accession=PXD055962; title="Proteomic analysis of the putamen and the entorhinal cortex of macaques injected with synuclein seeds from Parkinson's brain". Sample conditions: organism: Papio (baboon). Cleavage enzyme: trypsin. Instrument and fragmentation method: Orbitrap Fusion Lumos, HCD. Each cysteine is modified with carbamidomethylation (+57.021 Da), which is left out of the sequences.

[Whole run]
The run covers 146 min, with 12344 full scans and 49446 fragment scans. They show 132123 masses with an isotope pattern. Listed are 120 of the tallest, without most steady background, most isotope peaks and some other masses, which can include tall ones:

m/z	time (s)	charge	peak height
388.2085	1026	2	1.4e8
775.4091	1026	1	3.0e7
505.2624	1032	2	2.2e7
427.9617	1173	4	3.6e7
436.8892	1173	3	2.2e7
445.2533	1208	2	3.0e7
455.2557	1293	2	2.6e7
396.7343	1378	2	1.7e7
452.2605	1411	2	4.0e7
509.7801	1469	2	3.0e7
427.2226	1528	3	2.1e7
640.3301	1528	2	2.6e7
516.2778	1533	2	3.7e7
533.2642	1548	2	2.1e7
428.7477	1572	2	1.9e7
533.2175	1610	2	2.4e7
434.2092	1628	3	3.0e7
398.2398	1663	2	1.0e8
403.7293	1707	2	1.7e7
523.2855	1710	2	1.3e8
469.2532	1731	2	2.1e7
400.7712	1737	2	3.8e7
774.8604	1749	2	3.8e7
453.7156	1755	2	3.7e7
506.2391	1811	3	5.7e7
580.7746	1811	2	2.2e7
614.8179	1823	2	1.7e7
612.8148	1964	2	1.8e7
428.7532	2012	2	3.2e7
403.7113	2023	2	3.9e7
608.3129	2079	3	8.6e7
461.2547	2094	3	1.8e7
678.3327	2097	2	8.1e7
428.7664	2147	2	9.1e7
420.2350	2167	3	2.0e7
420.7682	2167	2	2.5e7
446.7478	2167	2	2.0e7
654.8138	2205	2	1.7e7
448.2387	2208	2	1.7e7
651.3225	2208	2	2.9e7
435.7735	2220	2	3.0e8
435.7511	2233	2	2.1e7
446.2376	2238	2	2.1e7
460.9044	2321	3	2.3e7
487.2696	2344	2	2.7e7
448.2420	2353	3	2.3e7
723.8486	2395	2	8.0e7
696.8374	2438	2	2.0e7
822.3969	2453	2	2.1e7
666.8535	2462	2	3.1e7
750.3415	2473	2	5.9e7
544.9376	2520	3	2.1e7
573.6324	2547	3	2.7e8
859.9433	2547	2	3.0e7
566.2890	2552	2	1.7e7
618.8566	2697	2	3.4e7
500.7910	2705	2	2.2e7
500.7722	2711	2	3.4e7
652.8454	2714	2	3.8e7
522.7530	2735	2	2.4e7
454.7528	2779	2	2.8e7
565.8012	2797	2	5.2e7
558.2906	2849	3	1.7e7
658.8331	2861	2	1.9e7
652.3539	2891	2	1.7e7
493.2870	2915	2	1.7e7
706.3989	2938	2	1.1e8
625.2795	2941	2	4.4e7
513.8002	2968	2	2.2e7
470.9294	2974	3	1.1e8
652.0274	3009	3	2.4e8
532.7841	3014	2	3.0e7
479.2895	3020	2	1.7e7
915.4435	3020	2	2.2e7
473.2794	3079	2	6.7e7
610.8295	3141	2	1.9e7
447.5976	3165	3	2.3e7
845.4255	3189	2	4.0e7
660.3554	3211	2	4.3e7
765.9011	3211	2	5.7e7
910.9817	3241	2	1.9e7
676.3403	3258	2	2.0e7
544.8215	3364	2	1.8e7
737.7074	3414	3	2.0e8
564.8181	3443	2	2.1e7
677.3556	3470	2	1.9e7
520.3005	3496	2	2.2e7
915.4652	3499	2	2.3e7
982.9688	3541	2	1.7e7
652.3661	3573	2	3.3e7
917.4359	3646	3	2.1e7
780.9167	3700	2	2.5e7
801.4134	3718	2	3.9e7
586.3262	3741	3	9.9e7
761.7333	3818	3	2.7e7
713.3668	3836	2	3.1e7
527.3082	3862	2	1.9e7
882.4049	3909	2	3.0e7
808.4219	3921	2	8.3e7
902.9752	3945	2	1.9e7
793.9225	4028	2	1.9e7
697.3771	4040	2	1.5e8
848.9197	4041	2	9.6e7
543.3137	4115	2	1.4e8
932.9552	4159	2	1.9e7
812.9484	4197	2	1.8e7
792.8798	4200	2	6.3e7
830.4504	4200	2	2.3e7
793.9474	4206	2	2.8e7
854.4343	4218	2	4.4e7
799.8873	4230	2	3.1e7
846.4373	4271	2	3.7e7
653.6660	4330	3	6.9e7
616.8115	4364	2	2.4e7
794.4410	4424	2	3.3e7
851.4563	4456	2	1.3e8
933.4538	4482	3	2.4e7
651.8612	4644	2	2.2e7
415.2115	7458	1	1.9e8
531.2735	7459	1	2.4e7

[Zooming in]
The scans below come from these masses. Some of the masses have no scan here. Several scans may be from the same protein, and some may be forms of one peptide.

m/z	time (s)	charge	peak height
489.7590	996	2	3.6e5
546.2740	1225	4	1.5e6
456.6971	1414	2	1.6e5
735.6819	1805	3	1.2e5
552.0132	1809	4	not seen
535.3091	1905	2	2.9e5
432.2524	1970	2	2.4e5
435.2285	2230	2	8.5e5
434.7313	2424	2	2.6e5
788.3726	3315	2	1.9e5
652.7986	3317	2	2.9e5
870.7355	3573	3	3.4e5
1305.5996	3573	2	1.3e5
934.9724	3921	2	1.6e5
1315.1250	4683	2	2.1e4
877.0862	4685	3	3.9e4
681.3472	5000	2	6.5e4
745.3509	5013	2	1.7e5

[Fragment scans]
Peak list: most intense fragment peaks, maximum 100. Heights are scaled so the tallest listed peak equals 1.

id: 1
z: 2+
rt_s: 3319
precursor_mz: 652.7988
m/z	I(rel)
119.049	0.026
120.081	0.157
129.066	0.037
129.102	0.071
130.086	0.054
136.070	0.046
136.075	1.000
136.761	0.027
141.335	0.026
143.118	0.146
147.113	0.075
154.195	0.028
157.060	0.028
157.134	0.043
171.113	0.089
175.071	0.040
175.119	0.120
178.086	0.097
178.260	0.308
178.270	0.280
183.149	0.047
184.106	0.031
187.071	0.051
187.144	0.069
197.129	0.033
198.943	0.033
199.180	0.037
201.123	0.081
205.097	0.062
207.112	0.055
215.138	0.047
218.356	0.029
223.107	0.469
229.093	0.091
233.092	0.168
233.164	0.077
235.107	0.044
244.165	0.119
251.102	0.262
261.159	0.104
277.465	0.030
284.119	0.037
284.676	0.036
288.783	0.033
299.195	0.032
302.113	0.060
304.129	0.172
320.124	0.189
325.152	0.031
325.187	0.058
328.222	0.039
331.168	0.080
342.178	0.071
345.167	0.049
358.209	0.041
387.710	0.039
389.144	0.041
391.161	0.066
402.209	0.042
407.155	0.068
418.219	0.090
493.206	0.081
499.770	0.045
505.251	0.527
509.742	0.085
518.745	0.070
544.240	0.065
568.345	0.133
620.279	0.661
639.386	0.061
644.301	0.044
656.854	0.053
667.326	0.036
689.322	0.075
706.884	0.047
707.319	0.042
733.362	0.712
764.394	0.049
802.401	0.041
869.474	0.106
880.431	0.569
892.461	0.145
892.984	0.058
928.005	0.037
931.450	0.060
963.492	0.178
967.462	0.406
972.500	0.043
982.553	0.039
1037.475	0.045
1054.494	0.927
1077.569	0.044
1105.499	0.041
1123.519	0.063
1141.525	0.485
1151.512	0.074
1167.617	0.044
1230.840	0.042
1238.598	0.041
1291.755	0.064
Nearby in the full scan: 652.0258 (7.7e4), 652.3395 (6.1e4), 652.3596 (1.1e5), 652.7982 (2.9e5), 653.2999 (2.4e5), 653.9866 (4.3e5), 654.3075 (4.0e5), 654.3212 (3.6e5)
Ranking: {"YSSSFLDSGWR": 0.99}
Protein: Phosphofurin acidic cluster sorting protein 1 (PACS1, A0A2I3N9U9, Papio anubis)
Identified fragments:
imm. F 120.081
imm. Y 136.075
int SS-H2O 157.060
int SS 175.071
y1 175.119
int SF-CO 207.112
a2 223.107
b2-H2O 233.092
int FL-CO 233.164
int SF 235.107
b2 251.102
int FL 261.159
b3-H2O 320.124
b4-H2O 407.155
y3 418.219
y4 505.251
y9-H2O++ 518.745
y5 620.279
y6 733.362
y7 880.431
y8 967.462
y9-NH3 1037.475
y9 1054.494
y10-H2O 1123.519
y10 1141.525

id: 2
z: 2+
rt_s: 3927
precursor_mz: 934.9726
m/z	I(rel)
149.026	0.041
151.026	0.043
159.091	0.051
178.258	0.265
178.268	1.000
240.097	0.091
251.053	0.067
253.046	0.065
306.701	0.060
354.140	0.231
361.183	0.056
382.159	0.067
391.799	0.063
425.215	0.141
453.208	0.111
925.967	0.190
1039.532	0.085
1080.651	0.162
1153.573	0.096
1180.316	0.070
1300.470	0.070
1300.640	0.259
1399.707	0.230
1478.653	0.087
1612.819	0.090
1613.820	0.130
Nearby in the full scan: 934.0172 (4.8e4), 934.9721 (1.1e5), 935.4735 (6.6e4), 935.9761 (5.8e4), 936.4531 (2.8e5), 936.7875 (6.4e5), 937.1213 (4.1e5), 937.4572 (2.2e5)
Ranking: {"QQNVVFNAETYSDLIK": 0.90}
Protein: Leucine-rich PPR motif-containing protein, mitochondrial (LRPPRC, A0A096N260, Papio anubis)
Identified fragments:
b2-NH3 240.097
b3-NH3 354.140
b4-NH3 453.208
p-H2O++ 925.967
y9 1039.532
y10 1153.573
y11 1300.640
y12 1399.707
b13-H2O 1478.653
y14 1612.819
y14 iso1 1613.820

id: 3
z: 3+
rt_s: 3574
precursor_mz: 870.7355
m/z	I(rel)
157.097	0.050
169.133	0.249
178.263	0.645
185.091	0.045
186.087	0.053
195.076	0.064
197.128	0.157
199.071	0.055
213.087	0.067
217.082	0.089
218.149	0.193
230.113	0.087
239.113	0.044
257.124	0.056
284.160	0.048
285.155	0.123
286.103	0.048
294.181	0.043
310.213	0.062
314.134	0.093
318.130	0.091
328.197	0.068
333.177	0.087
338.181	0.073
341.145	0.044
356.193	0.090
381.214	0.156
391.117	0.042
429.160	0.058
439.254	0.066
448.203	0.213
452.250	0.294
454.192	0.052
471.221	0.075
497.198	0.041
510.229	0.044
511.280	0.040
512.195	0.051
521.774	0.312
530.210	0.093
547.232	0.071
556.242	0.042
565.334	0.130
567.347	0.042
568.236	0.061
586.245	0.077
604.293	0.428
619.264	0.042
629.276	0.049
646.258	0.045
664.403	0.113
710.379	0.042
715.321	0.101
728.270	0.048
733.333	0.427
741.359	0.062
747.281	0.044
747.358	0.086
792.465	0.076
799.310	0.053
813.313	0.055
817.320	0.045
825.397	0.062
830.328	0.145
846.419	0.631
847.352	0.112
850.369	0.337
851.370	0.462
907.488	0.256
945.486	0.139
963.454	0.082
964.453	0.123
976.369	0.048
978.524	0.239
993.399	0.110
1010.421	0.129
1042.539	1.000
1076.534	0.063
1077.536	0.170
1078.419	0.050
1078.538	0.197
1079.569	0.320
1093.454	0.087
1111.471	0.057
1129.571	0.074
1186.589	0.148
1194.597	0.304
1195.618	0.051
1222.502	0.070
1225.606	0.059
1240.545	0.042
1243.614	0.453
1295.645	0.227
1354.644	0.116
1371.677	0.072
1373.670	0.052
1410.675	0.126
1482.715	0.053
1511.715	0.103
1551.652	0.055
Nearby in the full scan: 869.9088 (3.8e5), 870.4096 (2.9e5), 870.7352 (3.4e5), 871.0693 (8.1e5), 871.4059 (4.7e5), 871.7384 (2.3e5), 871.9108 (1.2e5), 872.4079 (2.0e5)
Ranking: {"LGNADDFNYTQQGGSPVIEGVDDAK": 0.99}
Protein: Unconventional myosin-Va (A0A2I3LUX1, Papio anubis)
Identified fragments:
int GV 157.097
int PV-CO 169.133
int SP 185.091
int NA 186.087
int PV 197.128
y2 218.149
int TQ 230.113
int QQ 257.124
int SPV 284.160
b3 285.155
int PVI 310.213
a4 328.197
y3 333.177
b4-H2O 338.181
b4 356.193
int PVIE 439.254
y4 448.203
b5-NH3 454.192
b5 471.221
y10++ 521.774
b6-H2O 568.236
b6 586.245
y6 604.293
y7-H2O 715.321
y7 733.333
y15-H2O++ 741.359
b8-NH3 830.328
y8 846.419
b8 847.352
y9 945.486
b9-NH3 993.399
b9 1010.421
y10 1042.539
b10-H2O 1093.454
b10 1111.471
y11 1129.571
y12 1186.589
b11-NH3 1222.502
y13-H2O 1225.606
y24-NH3++ 1240.545
y13 1243.614
y14-NH3 1354.644
y14 1371.677
y15-NH3 1482.715
Probably co-isolated: ETTDTDTADQVIASFK (2+), giving y2 294.181, y3 381.214, y4 452.250, y5 565.334, y6 664.403, y7 792.465, y8 907.488, y9 978.524, b10 1078.419, y10 1079.569, y11 1194.597, y12 1295.645, y13 1410.675, y14 1511.715

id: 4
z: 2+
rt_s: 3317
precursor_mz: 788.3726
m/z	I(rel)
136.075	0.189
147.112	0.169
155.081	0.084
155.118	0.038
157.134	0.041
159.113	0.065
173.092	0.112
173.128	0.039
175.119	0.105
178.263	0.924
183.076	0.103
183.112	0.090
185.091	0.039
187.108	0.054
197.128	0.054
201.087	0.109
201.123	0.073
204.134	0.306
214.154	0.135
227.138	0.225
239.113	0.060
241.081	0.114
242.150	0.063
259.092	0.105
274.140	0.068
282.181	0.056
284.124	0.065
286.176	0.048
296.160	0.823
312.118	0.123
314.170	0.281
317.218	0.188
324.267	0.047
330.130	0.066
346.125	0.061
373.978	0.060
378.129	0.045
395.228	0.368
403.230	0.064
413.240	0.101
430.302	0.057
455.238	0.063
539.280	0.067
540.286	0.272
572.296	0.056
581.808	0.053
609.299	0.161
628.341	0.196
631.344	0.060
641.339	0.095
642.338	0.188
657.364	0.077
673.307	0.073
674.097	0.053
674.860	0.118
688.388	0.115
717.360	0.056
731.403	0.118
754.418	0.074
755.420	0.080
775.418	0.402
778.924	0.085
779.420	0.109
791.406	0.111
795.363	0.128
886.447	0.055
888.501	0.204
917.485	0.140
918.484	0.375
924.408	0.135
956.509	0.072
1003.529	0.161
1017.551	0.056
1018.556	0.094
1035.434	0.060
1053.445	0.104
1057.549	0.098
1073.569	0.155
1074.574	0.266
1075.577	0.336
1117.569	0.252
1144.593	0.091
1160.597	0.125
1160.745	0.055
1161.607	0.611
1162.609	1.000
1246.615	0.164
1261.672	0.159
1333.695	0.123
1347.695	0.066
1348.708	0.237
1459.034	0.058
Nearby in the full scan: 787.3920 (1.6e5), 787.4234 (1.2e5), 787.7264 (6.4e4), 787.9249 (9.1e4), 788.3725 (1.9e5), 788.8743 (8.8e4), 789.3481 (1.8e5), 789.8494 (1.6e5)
Ranking: {"EAEENDLSEEILGK": 0.99}
Protein: DLG associated protein 2 (DLGAP2, A0A2I3LR02, Papio anubis)
Identified fragments:
y1 147.112
a2 173.092
b2-H2O 183.076
y2-NH3 187.108
b2 201.087
y2 204.134
b3-H2O 312.118
y3 317.218
b3 330.130
y4 430.302
y6 688.388
y7 775.418
y8 888.501
y9 1003.529
y10 1117.569
y11 1246.615

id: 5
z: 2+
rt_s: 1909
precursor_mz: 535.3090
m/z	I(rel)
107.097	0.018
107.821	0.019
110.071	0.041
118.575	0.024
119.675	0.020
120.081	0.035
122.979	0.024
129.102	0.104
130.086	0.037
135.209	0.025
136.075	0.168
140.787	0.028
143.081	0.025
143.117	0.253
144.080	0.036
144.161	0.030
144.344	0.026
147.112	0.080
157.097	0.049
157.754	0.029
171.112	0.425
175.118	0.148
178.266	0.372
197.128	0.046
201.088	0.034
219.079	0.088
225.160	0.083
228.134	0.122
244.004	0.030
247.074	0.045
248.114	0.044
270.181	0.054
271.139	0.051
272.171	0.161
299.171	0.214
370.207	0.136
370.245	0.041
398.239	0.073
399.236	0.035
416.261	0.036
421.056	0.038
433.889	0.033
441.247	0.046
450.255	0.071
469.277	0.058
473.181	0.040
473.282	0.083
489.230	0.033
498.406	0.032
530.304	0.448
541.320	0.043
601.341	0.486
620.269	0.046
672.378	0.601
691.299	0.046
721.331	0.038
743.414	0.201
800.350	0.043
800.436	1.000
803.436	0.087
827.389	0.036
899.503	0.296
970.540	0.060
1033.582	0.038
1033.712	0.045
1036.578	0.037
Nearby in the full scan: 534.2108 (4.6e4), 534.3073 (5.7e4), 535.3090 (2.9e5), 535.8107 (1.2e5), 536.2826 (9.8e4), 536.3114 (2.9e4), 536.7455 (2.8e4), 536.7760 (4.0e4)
Ranking: {"VAVGAAAGGAGLR": 0.99}
Protein: Synaptotagmin-5 (A0A0A0MWK6, Papio anubis)
Identified fragments:
int VG-CO 129.102
int AA 143.081
a2 143.117
int VG 157.097
b2 171.112
y1 175.118
int AVG 228.134
b3 270.181
int GAAA 271.139
int AVGA 299.171
a5 370.245
b5 398.239
y4-NH3 399.236
y4 416.261
y11++ 450.255
b6 469.277
y5 473.282
y6 530.304
y7 601.341
y8 672.378
y9 743.414
y10 800.436
y11 899.503
y12 970.540

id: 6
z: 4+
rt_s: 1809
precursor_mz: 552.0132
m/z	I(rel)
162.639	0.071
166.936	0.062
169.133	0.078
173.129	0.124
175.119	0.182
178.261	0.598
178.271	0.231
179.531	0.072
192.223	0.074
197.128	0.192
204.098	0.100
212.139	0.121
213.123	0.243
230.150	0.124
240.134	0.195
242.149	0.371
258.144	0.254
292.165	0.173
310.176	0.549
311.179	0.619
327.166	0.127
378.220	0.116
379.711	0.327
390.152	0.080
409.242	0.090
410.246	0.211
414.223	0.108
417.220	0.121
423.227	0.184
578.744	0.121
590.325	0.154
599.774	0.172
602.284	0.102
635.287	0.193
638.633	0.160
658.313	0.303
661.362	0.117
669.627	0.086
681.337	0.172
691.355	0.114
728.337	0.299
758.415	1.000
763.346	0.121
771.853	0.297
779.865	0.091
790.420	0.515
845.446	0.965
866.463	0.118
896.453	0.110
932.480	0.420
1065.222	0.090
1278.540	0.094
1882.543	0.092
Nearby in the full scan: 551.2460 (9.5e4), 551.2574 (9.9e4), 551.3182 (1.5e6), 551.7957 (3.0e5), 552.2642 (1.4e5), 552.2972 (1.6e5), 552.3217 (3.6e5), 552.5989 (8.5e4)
Ranking: {"YKPVCNQVECHPYLNQR": 0.90}
Protein: Aldo-keto reductase family 1 member C1 (AKR1C1, A0A2I3LFF3, Papio anubis)
Identified fragments:
y1 175.119
b2 292.165
y3 417.220
y9-H2O++ 599.774
y15+++ 638.633
y10++ 658.313
y6 790.420

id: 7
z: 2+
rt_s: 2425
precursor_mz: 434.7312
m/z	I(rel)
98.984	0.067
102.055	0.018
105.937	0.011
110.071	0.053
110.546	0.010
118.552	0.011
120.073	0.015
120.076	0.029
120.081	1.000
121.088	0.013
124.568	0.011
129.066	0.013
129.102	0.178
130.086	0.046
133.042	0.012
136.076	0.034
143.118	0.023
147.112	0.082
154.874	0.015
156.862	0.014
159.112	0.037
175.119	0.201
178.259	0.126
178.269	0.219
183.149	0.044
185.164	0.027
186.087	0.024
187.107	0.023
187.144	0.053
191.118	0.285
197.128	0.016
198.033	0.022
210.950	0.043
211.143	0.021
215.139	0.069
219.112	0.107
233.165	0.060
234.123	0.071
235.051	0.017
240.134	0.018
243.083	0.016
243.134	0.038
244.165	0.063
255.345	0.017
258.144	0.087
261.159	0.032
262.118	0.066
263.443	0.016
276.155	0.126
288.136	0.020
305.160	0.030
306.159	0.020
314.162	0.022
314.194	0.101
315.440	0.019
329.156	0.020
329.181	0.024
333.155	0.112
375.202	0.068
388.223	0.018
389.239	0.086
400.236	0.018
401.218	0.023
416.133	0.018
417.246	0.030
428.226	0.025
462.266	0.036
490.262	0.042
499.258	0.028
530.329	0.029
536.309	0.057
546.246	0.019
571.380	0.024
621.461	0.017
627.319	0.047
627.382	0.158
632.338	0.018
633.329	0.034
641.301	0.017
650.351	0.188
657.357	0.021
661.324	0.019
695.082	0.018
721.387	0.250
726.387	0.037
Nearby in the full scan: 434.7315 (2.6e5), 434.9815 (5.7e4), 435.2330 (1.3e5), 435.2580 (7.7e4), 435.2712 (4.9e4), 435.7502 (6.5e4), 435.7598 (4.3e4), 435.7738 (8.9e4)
Ranking: {"FANFIEK": 0.99}
Protein: Vimentin (PRPH, A0A096NAQ5, Papio anubis)
Identified fragments:
imm. E 102.055
imm. F 120.081
y1-H2O 129.102
y1-NH3 130.086
y1 147.112
int AN 186.087
a2 191.118
int IE-CO 215.139
b2 219.112
int FI-CO 233.165
int NF-CO 234.123
int IE 243.134
y2-H2O 258.144
int FI 261.159
int NF 262.118
y2 276.155
a3 305.160
b3 333.155
int NFI 375.202
y3 389.239
y4 536.309
y5-H2O 632.338
y5-NH3 633.329
y5 650.351
y6 721.387

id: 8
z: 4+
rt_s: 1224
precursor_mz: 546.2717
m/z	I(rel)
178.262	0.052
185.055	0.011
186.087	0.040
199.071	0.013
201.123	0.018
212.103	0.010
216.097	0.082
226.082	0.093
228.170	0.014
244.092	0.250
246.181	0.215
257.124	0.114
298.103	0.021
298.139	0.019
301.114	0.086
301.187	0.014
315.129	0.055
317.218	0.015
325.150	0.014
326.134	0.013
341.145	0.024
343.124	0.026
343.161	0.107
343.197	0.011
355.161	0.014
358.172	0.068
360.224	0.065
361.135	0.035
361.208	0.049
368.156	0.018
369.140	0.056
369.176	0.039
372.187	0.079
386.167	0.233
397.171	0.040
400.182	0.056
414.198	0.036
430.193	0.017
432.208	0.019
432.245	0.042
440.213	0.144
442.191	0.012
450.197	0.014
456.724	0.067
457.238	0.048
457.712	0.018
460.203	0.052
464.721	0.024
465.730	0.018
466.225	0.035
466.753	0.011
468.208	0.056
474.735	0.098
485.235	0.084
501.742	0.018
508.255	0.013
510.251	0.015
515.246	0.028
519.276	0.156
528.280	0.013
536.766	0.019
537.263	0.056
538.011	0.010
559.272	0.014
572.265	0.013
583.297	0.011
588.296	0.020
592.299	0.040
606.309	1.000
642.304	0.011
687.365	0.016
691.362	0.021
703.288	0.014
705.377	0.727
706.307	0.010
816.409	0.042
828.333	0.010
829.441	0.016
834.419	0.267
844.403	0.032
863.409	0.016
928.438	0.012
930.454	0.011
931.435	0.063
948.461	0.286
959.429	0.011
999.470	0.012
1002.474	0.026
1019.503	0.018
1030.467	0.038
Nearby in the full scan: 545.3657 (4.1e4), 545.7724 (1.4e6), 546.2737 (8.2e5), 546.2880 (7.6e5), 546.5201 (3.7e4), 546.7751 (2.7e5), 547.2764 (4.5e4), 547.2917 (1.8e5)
Ranking: {"IGHPDSKDIEARQESLACR": 0.60, "other": 0.40}
Protein: Spectrin alpha chain, erythrocytic 1 (SPTA1, A0A8I5R250, Papio anubis), if the peptide is right
Identified fragments:
y7++ 432.208
y8-NH3++ 501.742
y8++ 510.251
y4 519.276
y9-H2O++ 536.766
y9-NH3++ 537.263
y5-H2O 588.296
y5 606.309
y7 863.409
y8-NH3 1002.474
y8 1019.503
Probably co-isolated: AANEVSSADVK (2+), giving y2 246.181, b3 257.124, y3 361.208, b4 386.167, y4 432.245, b5 485.235, y7 705.377

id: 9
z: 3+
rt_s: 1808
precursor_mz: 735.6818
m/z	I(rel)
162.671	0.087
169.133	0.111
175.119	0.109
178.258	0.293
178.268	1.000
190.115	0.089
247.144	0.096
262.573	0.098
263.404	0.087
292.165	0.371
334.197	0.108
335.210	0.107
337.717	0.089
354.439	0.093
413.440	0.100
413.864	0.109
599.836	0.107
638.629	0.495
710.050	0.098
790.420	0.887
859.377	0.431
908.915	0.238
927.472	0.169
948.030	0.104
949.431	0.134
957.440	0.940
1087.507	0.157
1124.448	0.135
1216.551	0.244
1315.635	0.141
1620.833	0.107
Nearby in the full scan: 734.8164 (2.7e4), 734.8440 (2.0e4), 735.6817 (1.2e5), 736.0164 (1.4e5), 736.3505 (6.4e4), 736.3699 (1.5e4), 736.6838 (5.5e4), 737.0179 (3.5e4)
Same neutral mass as scan 6, at another charge and at about the same time. Recurring here: that scan's b2, y1, y6 and y15+++.
Ranking: {"YKPVCNQVECHPYLNQR": 0.99}
Protein: Aldo-keto reductase family 1 member C1 (AKR1C1, A0A2I3LFF3, Papio anubis)
Identified fragments:
y1 175.119
b2 292.165
y15+++ 638.629
y6 790.420
y13++ 859.377
y14++ 908.915
y7 927.472
y15++ 957.440
y8 1087.507
y9 1216.551

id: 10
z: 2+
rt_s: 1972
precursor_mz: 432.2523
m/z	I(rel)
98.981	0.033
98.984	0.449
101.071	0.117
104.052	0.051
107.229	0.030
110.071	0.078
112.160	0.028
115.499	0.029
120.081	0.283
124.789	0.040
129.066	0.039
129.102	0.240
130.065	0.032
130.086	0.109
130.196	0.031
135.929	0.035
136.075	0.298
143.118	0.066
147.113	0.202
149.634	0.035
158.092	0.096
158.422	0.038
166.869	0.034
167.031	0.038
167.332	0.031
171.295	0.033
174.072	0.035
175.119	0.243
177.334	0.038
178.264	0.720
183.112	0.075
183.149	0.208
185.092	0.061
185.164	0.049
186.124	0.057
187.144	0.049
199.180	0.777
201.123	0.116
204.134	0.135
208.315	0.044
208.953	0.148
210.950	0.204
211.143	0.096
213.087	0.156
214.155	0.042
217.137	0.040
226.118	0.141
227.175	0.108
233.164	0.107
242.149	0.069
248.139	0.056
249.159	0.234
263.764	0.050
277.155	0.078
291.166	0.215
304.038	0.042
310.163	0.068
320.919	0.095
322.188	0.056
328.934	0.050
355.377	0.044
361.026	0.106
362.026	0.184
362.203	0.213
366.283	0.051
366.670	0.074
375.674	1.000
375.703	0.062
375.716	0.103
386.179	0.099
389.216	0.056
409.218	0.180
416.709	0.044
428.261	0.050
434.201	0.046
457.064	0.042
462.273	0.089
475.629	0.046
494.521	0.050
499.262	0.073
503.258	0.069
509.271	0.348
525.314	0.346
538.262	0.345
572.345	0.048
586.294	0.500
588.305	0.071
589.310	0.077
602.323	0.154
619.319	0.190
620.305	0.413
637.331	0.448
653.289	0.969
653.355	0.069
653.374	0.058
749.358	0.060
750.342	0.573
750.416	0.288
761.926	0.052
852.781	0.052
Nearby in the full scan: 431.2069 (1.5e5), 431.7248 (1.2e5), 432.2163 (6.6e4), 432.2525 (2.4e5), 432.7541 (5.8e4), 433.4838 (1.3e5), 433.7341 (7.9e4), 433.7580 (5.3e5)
Ranking: {"IIQFASGK": 0.99}
Protein: Ethanolamine-phosphate cytidylyltransferase (PCYT2, A0A096NTK3, Papio anubis)
Identified fragments:
imm. Q 101.071
imm. F 120.081
y1-H2O 129.102
y1-NH3 130.086
y1 147.113
y2-H2O 186.124
a2 199.180
y2 204.134
b2 227.175
y3 291.166
y6-H2O++ 310.163
y4 362.203
int IQF 389.216
int QFAS 434.201
y5 509.271
y6-H2O 619.319
y6-NH3 620.305
y6 637.331
y7 750.416
Probably co-isolated: LPDESFR (2+), giving y1 175.119, b2 211.143, y2 322.188, y3 409.218, y4 538.262, y5 653.289, y6 750.342

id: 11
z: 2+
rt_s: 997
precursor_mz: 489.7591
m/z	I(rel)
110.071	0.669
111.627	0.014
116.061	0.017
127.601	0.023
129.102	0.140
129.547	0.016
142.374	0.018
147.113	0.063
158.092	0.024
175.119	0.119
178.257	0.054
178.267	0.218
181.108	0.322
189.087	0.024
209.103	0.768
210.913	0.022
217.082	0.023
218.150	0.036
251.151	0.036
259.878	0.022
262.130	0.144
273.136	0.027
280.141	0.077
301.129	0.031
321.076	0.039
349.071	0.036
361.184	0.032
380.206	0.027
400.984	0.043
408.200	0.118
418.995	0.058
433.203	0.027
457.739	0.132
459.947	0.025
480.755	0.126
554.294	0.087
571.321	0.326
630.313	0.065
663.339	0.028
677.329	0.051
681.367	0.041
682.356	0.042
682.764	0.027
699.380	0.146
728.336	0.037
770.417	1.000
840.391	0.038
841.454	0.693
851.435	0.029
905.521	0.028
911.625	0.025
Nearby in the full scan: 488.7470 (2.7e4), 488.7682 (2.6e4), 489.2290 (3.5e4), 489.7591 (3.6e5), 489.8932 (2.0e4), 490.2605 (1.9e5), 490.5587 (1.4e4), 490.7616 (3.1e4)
Ranking: {"HAAQPLGER": 0.99}
Protein: Ethanolamine-phosphate cytidylyltransferase (PCYT2, A0A096NTK3, Papio anubis)
Identified fragments:
imm. H 110.071
y1-NH3 158.092
y1 175.119
a2 181.108
b2 209.103
b3-H2O 262.130
b3 280.141
y3 361.184
a4 380.206
b4 408.200
p-H2O++ 480.755
y5-NH3 554.294
y5 571.321
y6-H2O 681.367
y6-NH3 682.356
y6 699.380
y7 770.417
y8 841.454

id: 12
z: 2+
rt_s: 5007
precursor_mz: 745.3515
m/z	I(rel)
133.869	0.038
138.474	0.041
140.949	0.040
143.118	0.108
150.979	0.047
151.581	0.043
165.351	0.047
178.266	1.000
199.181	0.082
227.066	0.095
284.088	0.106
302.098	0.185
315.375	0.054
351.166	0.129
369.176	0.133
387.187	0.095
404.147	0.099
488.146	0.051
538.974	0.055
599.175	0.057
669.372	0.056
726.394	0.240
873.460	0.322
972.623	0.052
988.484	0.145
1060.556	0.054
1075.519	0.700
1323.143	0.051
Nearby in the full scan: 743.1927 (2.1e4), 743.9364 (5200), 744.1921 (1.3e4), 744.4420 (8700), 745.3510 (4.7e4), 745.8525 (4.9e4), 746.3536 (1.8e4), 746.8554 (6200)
Ranking: {"EDGISDFGSFFLR": 0.99}
Protein: Leucine-rich PPR motif-containing protein, mitochondrial (LRPPRC, A0A096N260, Papio anubis)
Identified fragments:
b2-H2O 227.066
b3-H2O 284.088
b3 302.098
y5 669.372
y6 726.394
y7 873.460
y8 988.484
y9 1075.519

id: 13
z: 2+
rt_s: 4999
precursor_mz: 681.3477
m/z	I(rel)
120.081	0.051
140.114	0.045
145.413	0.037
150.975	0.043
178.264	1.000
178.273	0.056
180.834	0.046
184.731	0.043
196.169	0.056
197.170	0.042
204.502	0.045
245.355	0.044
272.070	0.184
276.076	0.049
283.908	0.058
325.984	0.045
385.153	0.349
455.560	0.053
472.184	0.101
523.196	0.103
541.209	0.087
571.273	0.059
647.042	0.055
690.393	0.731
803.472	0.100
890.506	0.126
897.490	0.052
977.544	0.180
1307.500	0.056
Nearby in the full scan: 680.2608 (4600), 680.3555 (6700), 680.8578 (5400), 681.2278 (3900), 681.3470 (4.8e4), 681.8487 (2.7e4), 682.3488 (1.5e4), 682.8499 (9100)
Ranking: {"CQ[Ammonia-loss]LSSLPGTIFR": 0.40, "other": 0.60}
Protein: Reticulon 4 receptor like 2 (RTN4RL2, A0A2I3MG41, Papio anubis), if the peptide is right
Identified fragments:
imm. F 120.081
b2 272.070
b3 385.153
b4 472.184
b5-H2O 541.209
y6 690.393
y7 803.472
y8 890.506
y9 977.544

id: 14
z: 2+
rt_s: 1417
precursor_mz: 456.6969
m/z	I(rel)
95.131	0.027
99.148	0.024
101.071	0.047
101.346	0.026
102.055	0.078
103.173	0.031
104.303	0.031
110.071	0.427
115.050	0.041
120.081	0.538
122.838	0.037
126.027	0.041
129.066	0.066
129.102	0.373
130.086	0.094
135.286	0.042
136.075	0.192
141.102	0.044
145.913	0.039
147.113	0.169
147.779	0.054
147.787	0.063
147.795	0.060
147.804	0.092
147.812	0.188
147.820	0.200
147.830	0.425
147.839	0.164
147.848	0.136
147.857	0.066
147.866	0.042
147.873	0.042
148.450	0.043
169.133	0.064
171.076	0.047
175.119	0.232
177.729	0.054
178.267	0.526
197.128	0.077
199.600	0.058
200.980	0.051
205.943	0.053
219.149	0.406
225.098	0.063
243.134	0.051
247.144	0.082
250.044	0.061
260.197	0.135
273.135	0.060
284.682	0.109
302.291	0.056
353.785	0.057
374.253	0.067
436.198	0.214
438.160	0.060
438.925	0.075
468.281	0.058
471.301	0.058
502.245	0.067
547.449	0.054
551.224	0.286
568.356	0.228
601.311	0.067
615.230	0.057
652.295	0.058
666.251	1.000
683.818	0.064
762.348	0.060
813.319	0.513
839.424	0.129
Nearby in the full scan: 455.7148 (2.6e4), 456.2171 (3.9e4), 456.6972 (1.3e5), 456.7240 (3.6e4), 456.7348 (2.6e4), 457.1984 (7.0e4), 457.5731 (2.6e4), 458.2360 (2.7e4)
Ranking: {"VFDDTCR": 0.95}
Protein: Leucine-rich PPR motif-containing protein, mitochondrial (LRPPRC, A0A096N260, Papio anubis)
Identified fragments:
imm. F 120.081
y1 175.119
a2 219.149
b2 247.144
y3 436.198
y4 551.224
y5 666.251
y6 813.319

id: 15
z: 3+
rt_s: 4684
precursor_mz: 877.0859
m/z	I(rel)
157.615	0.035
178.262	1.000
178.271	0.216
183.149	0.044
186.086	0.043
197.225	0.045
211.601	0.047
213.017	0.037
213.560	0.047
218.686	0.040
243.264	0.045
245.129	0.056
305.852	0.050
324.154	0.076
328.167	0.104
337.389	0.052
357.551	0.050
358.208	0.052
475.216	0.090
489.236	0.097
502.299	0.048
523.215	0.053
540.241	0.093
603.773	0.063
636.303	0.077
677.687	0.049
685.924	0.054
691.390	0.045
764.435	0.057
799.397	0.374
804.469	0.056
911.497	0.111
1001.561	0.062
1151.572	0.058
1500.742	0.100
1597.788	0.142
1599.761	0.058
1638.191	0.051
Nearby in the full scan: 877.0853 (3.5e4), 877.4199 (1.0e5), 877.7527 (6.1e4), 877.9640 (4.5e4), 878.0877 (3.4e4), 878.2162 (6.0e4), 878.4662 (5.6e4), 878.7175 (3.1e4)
Ranking: {"NAGESVPFTEPPESFEFYVQQVK": 0.90}
Protein: Leucine-rich PPR motif-containing protein, mitochondrial (LRPPRC, A0A096N260, Papio anubis)
Identified fragments:
b2 186.086
int EPP 324.154
int PFTE 475.216
y4 502.299
b6-H2O 540.241
y6 764.435
y13++ 799.397
y7 911.497
y12 1500.742
y13 1597.788

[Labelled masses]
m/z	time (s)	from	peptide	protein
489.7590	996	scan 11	HAAQPLGER	PCYT2
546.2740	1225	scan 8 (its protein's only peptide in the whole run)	IGHPDSKDIEARQESLACR (uncertain)	SPTA1, if the peptide is right (rests on one peptide)
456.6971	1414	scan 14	VFDDTCR	LRPPRC
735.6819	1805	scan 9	YKPVCNQVECHPYLNQR	AKR1C1
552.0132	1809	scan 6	YKPVCNQVECHPYLNQR	AKR1C1
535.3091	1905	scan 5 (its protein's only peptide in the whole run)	VAVGAAAGGAGLR	Synaptotagmin-5 (A0A0A0MWK6) (rests on one peptide)
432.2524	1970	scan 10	IIQFASGK	PCYT2
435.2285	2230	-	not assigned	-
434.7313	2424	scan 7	FANFIEK	PRPH
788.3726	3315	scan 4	EAEENDLSEEILGK	DLGAP2
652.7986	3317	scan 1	YSSSFLDSGWR	PACS1
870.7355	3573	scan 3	LGNADDFNYTQQGGSPVIEGVDDAK	Unconventional myosin-Va (A0A2I3LUX1)
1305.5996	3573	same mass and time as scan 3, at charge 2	LGNADDFNYTQQGGSPVIEGVDDAK	Unconventional myosin-Va (A0A2I3LUX1)
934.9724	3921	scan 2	QQNVVFNAETYSDLIK	LRPPRC
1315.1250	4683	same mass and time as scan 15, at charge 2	NAGESVPFTEPPESFEFYVQQVK	LRPPRC
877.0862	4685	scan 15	NAGESVPFTEPPESFEFYVQQVK	LRPPRC
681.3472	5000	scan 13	CQ[Ammonia-loss]LSSLPGTIFR (only a guess)	RTN4RL2, if the peptide is right
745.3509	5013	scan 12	EDGISDFGSFFLR	LRPPRC

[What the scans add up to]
- Scans 2, 12, 14 and 15: 4 peptides of Leucine-rich PPR motif-containing protein, mitochondrial (LRPPRC, A0A096N260, Papio anubis). These scans cover residues 172-178, 430-442, 1127-1142 and 1432-1454 of its 1461 residues.
- Scans 10 and 11: 2 peptides of Ethanolamine-phosphate cytidylyltransferase (PCYT2, A0A096NTK3, Papio anubis). These scans cover residues 200-207 and 377-385 of its 389 residues.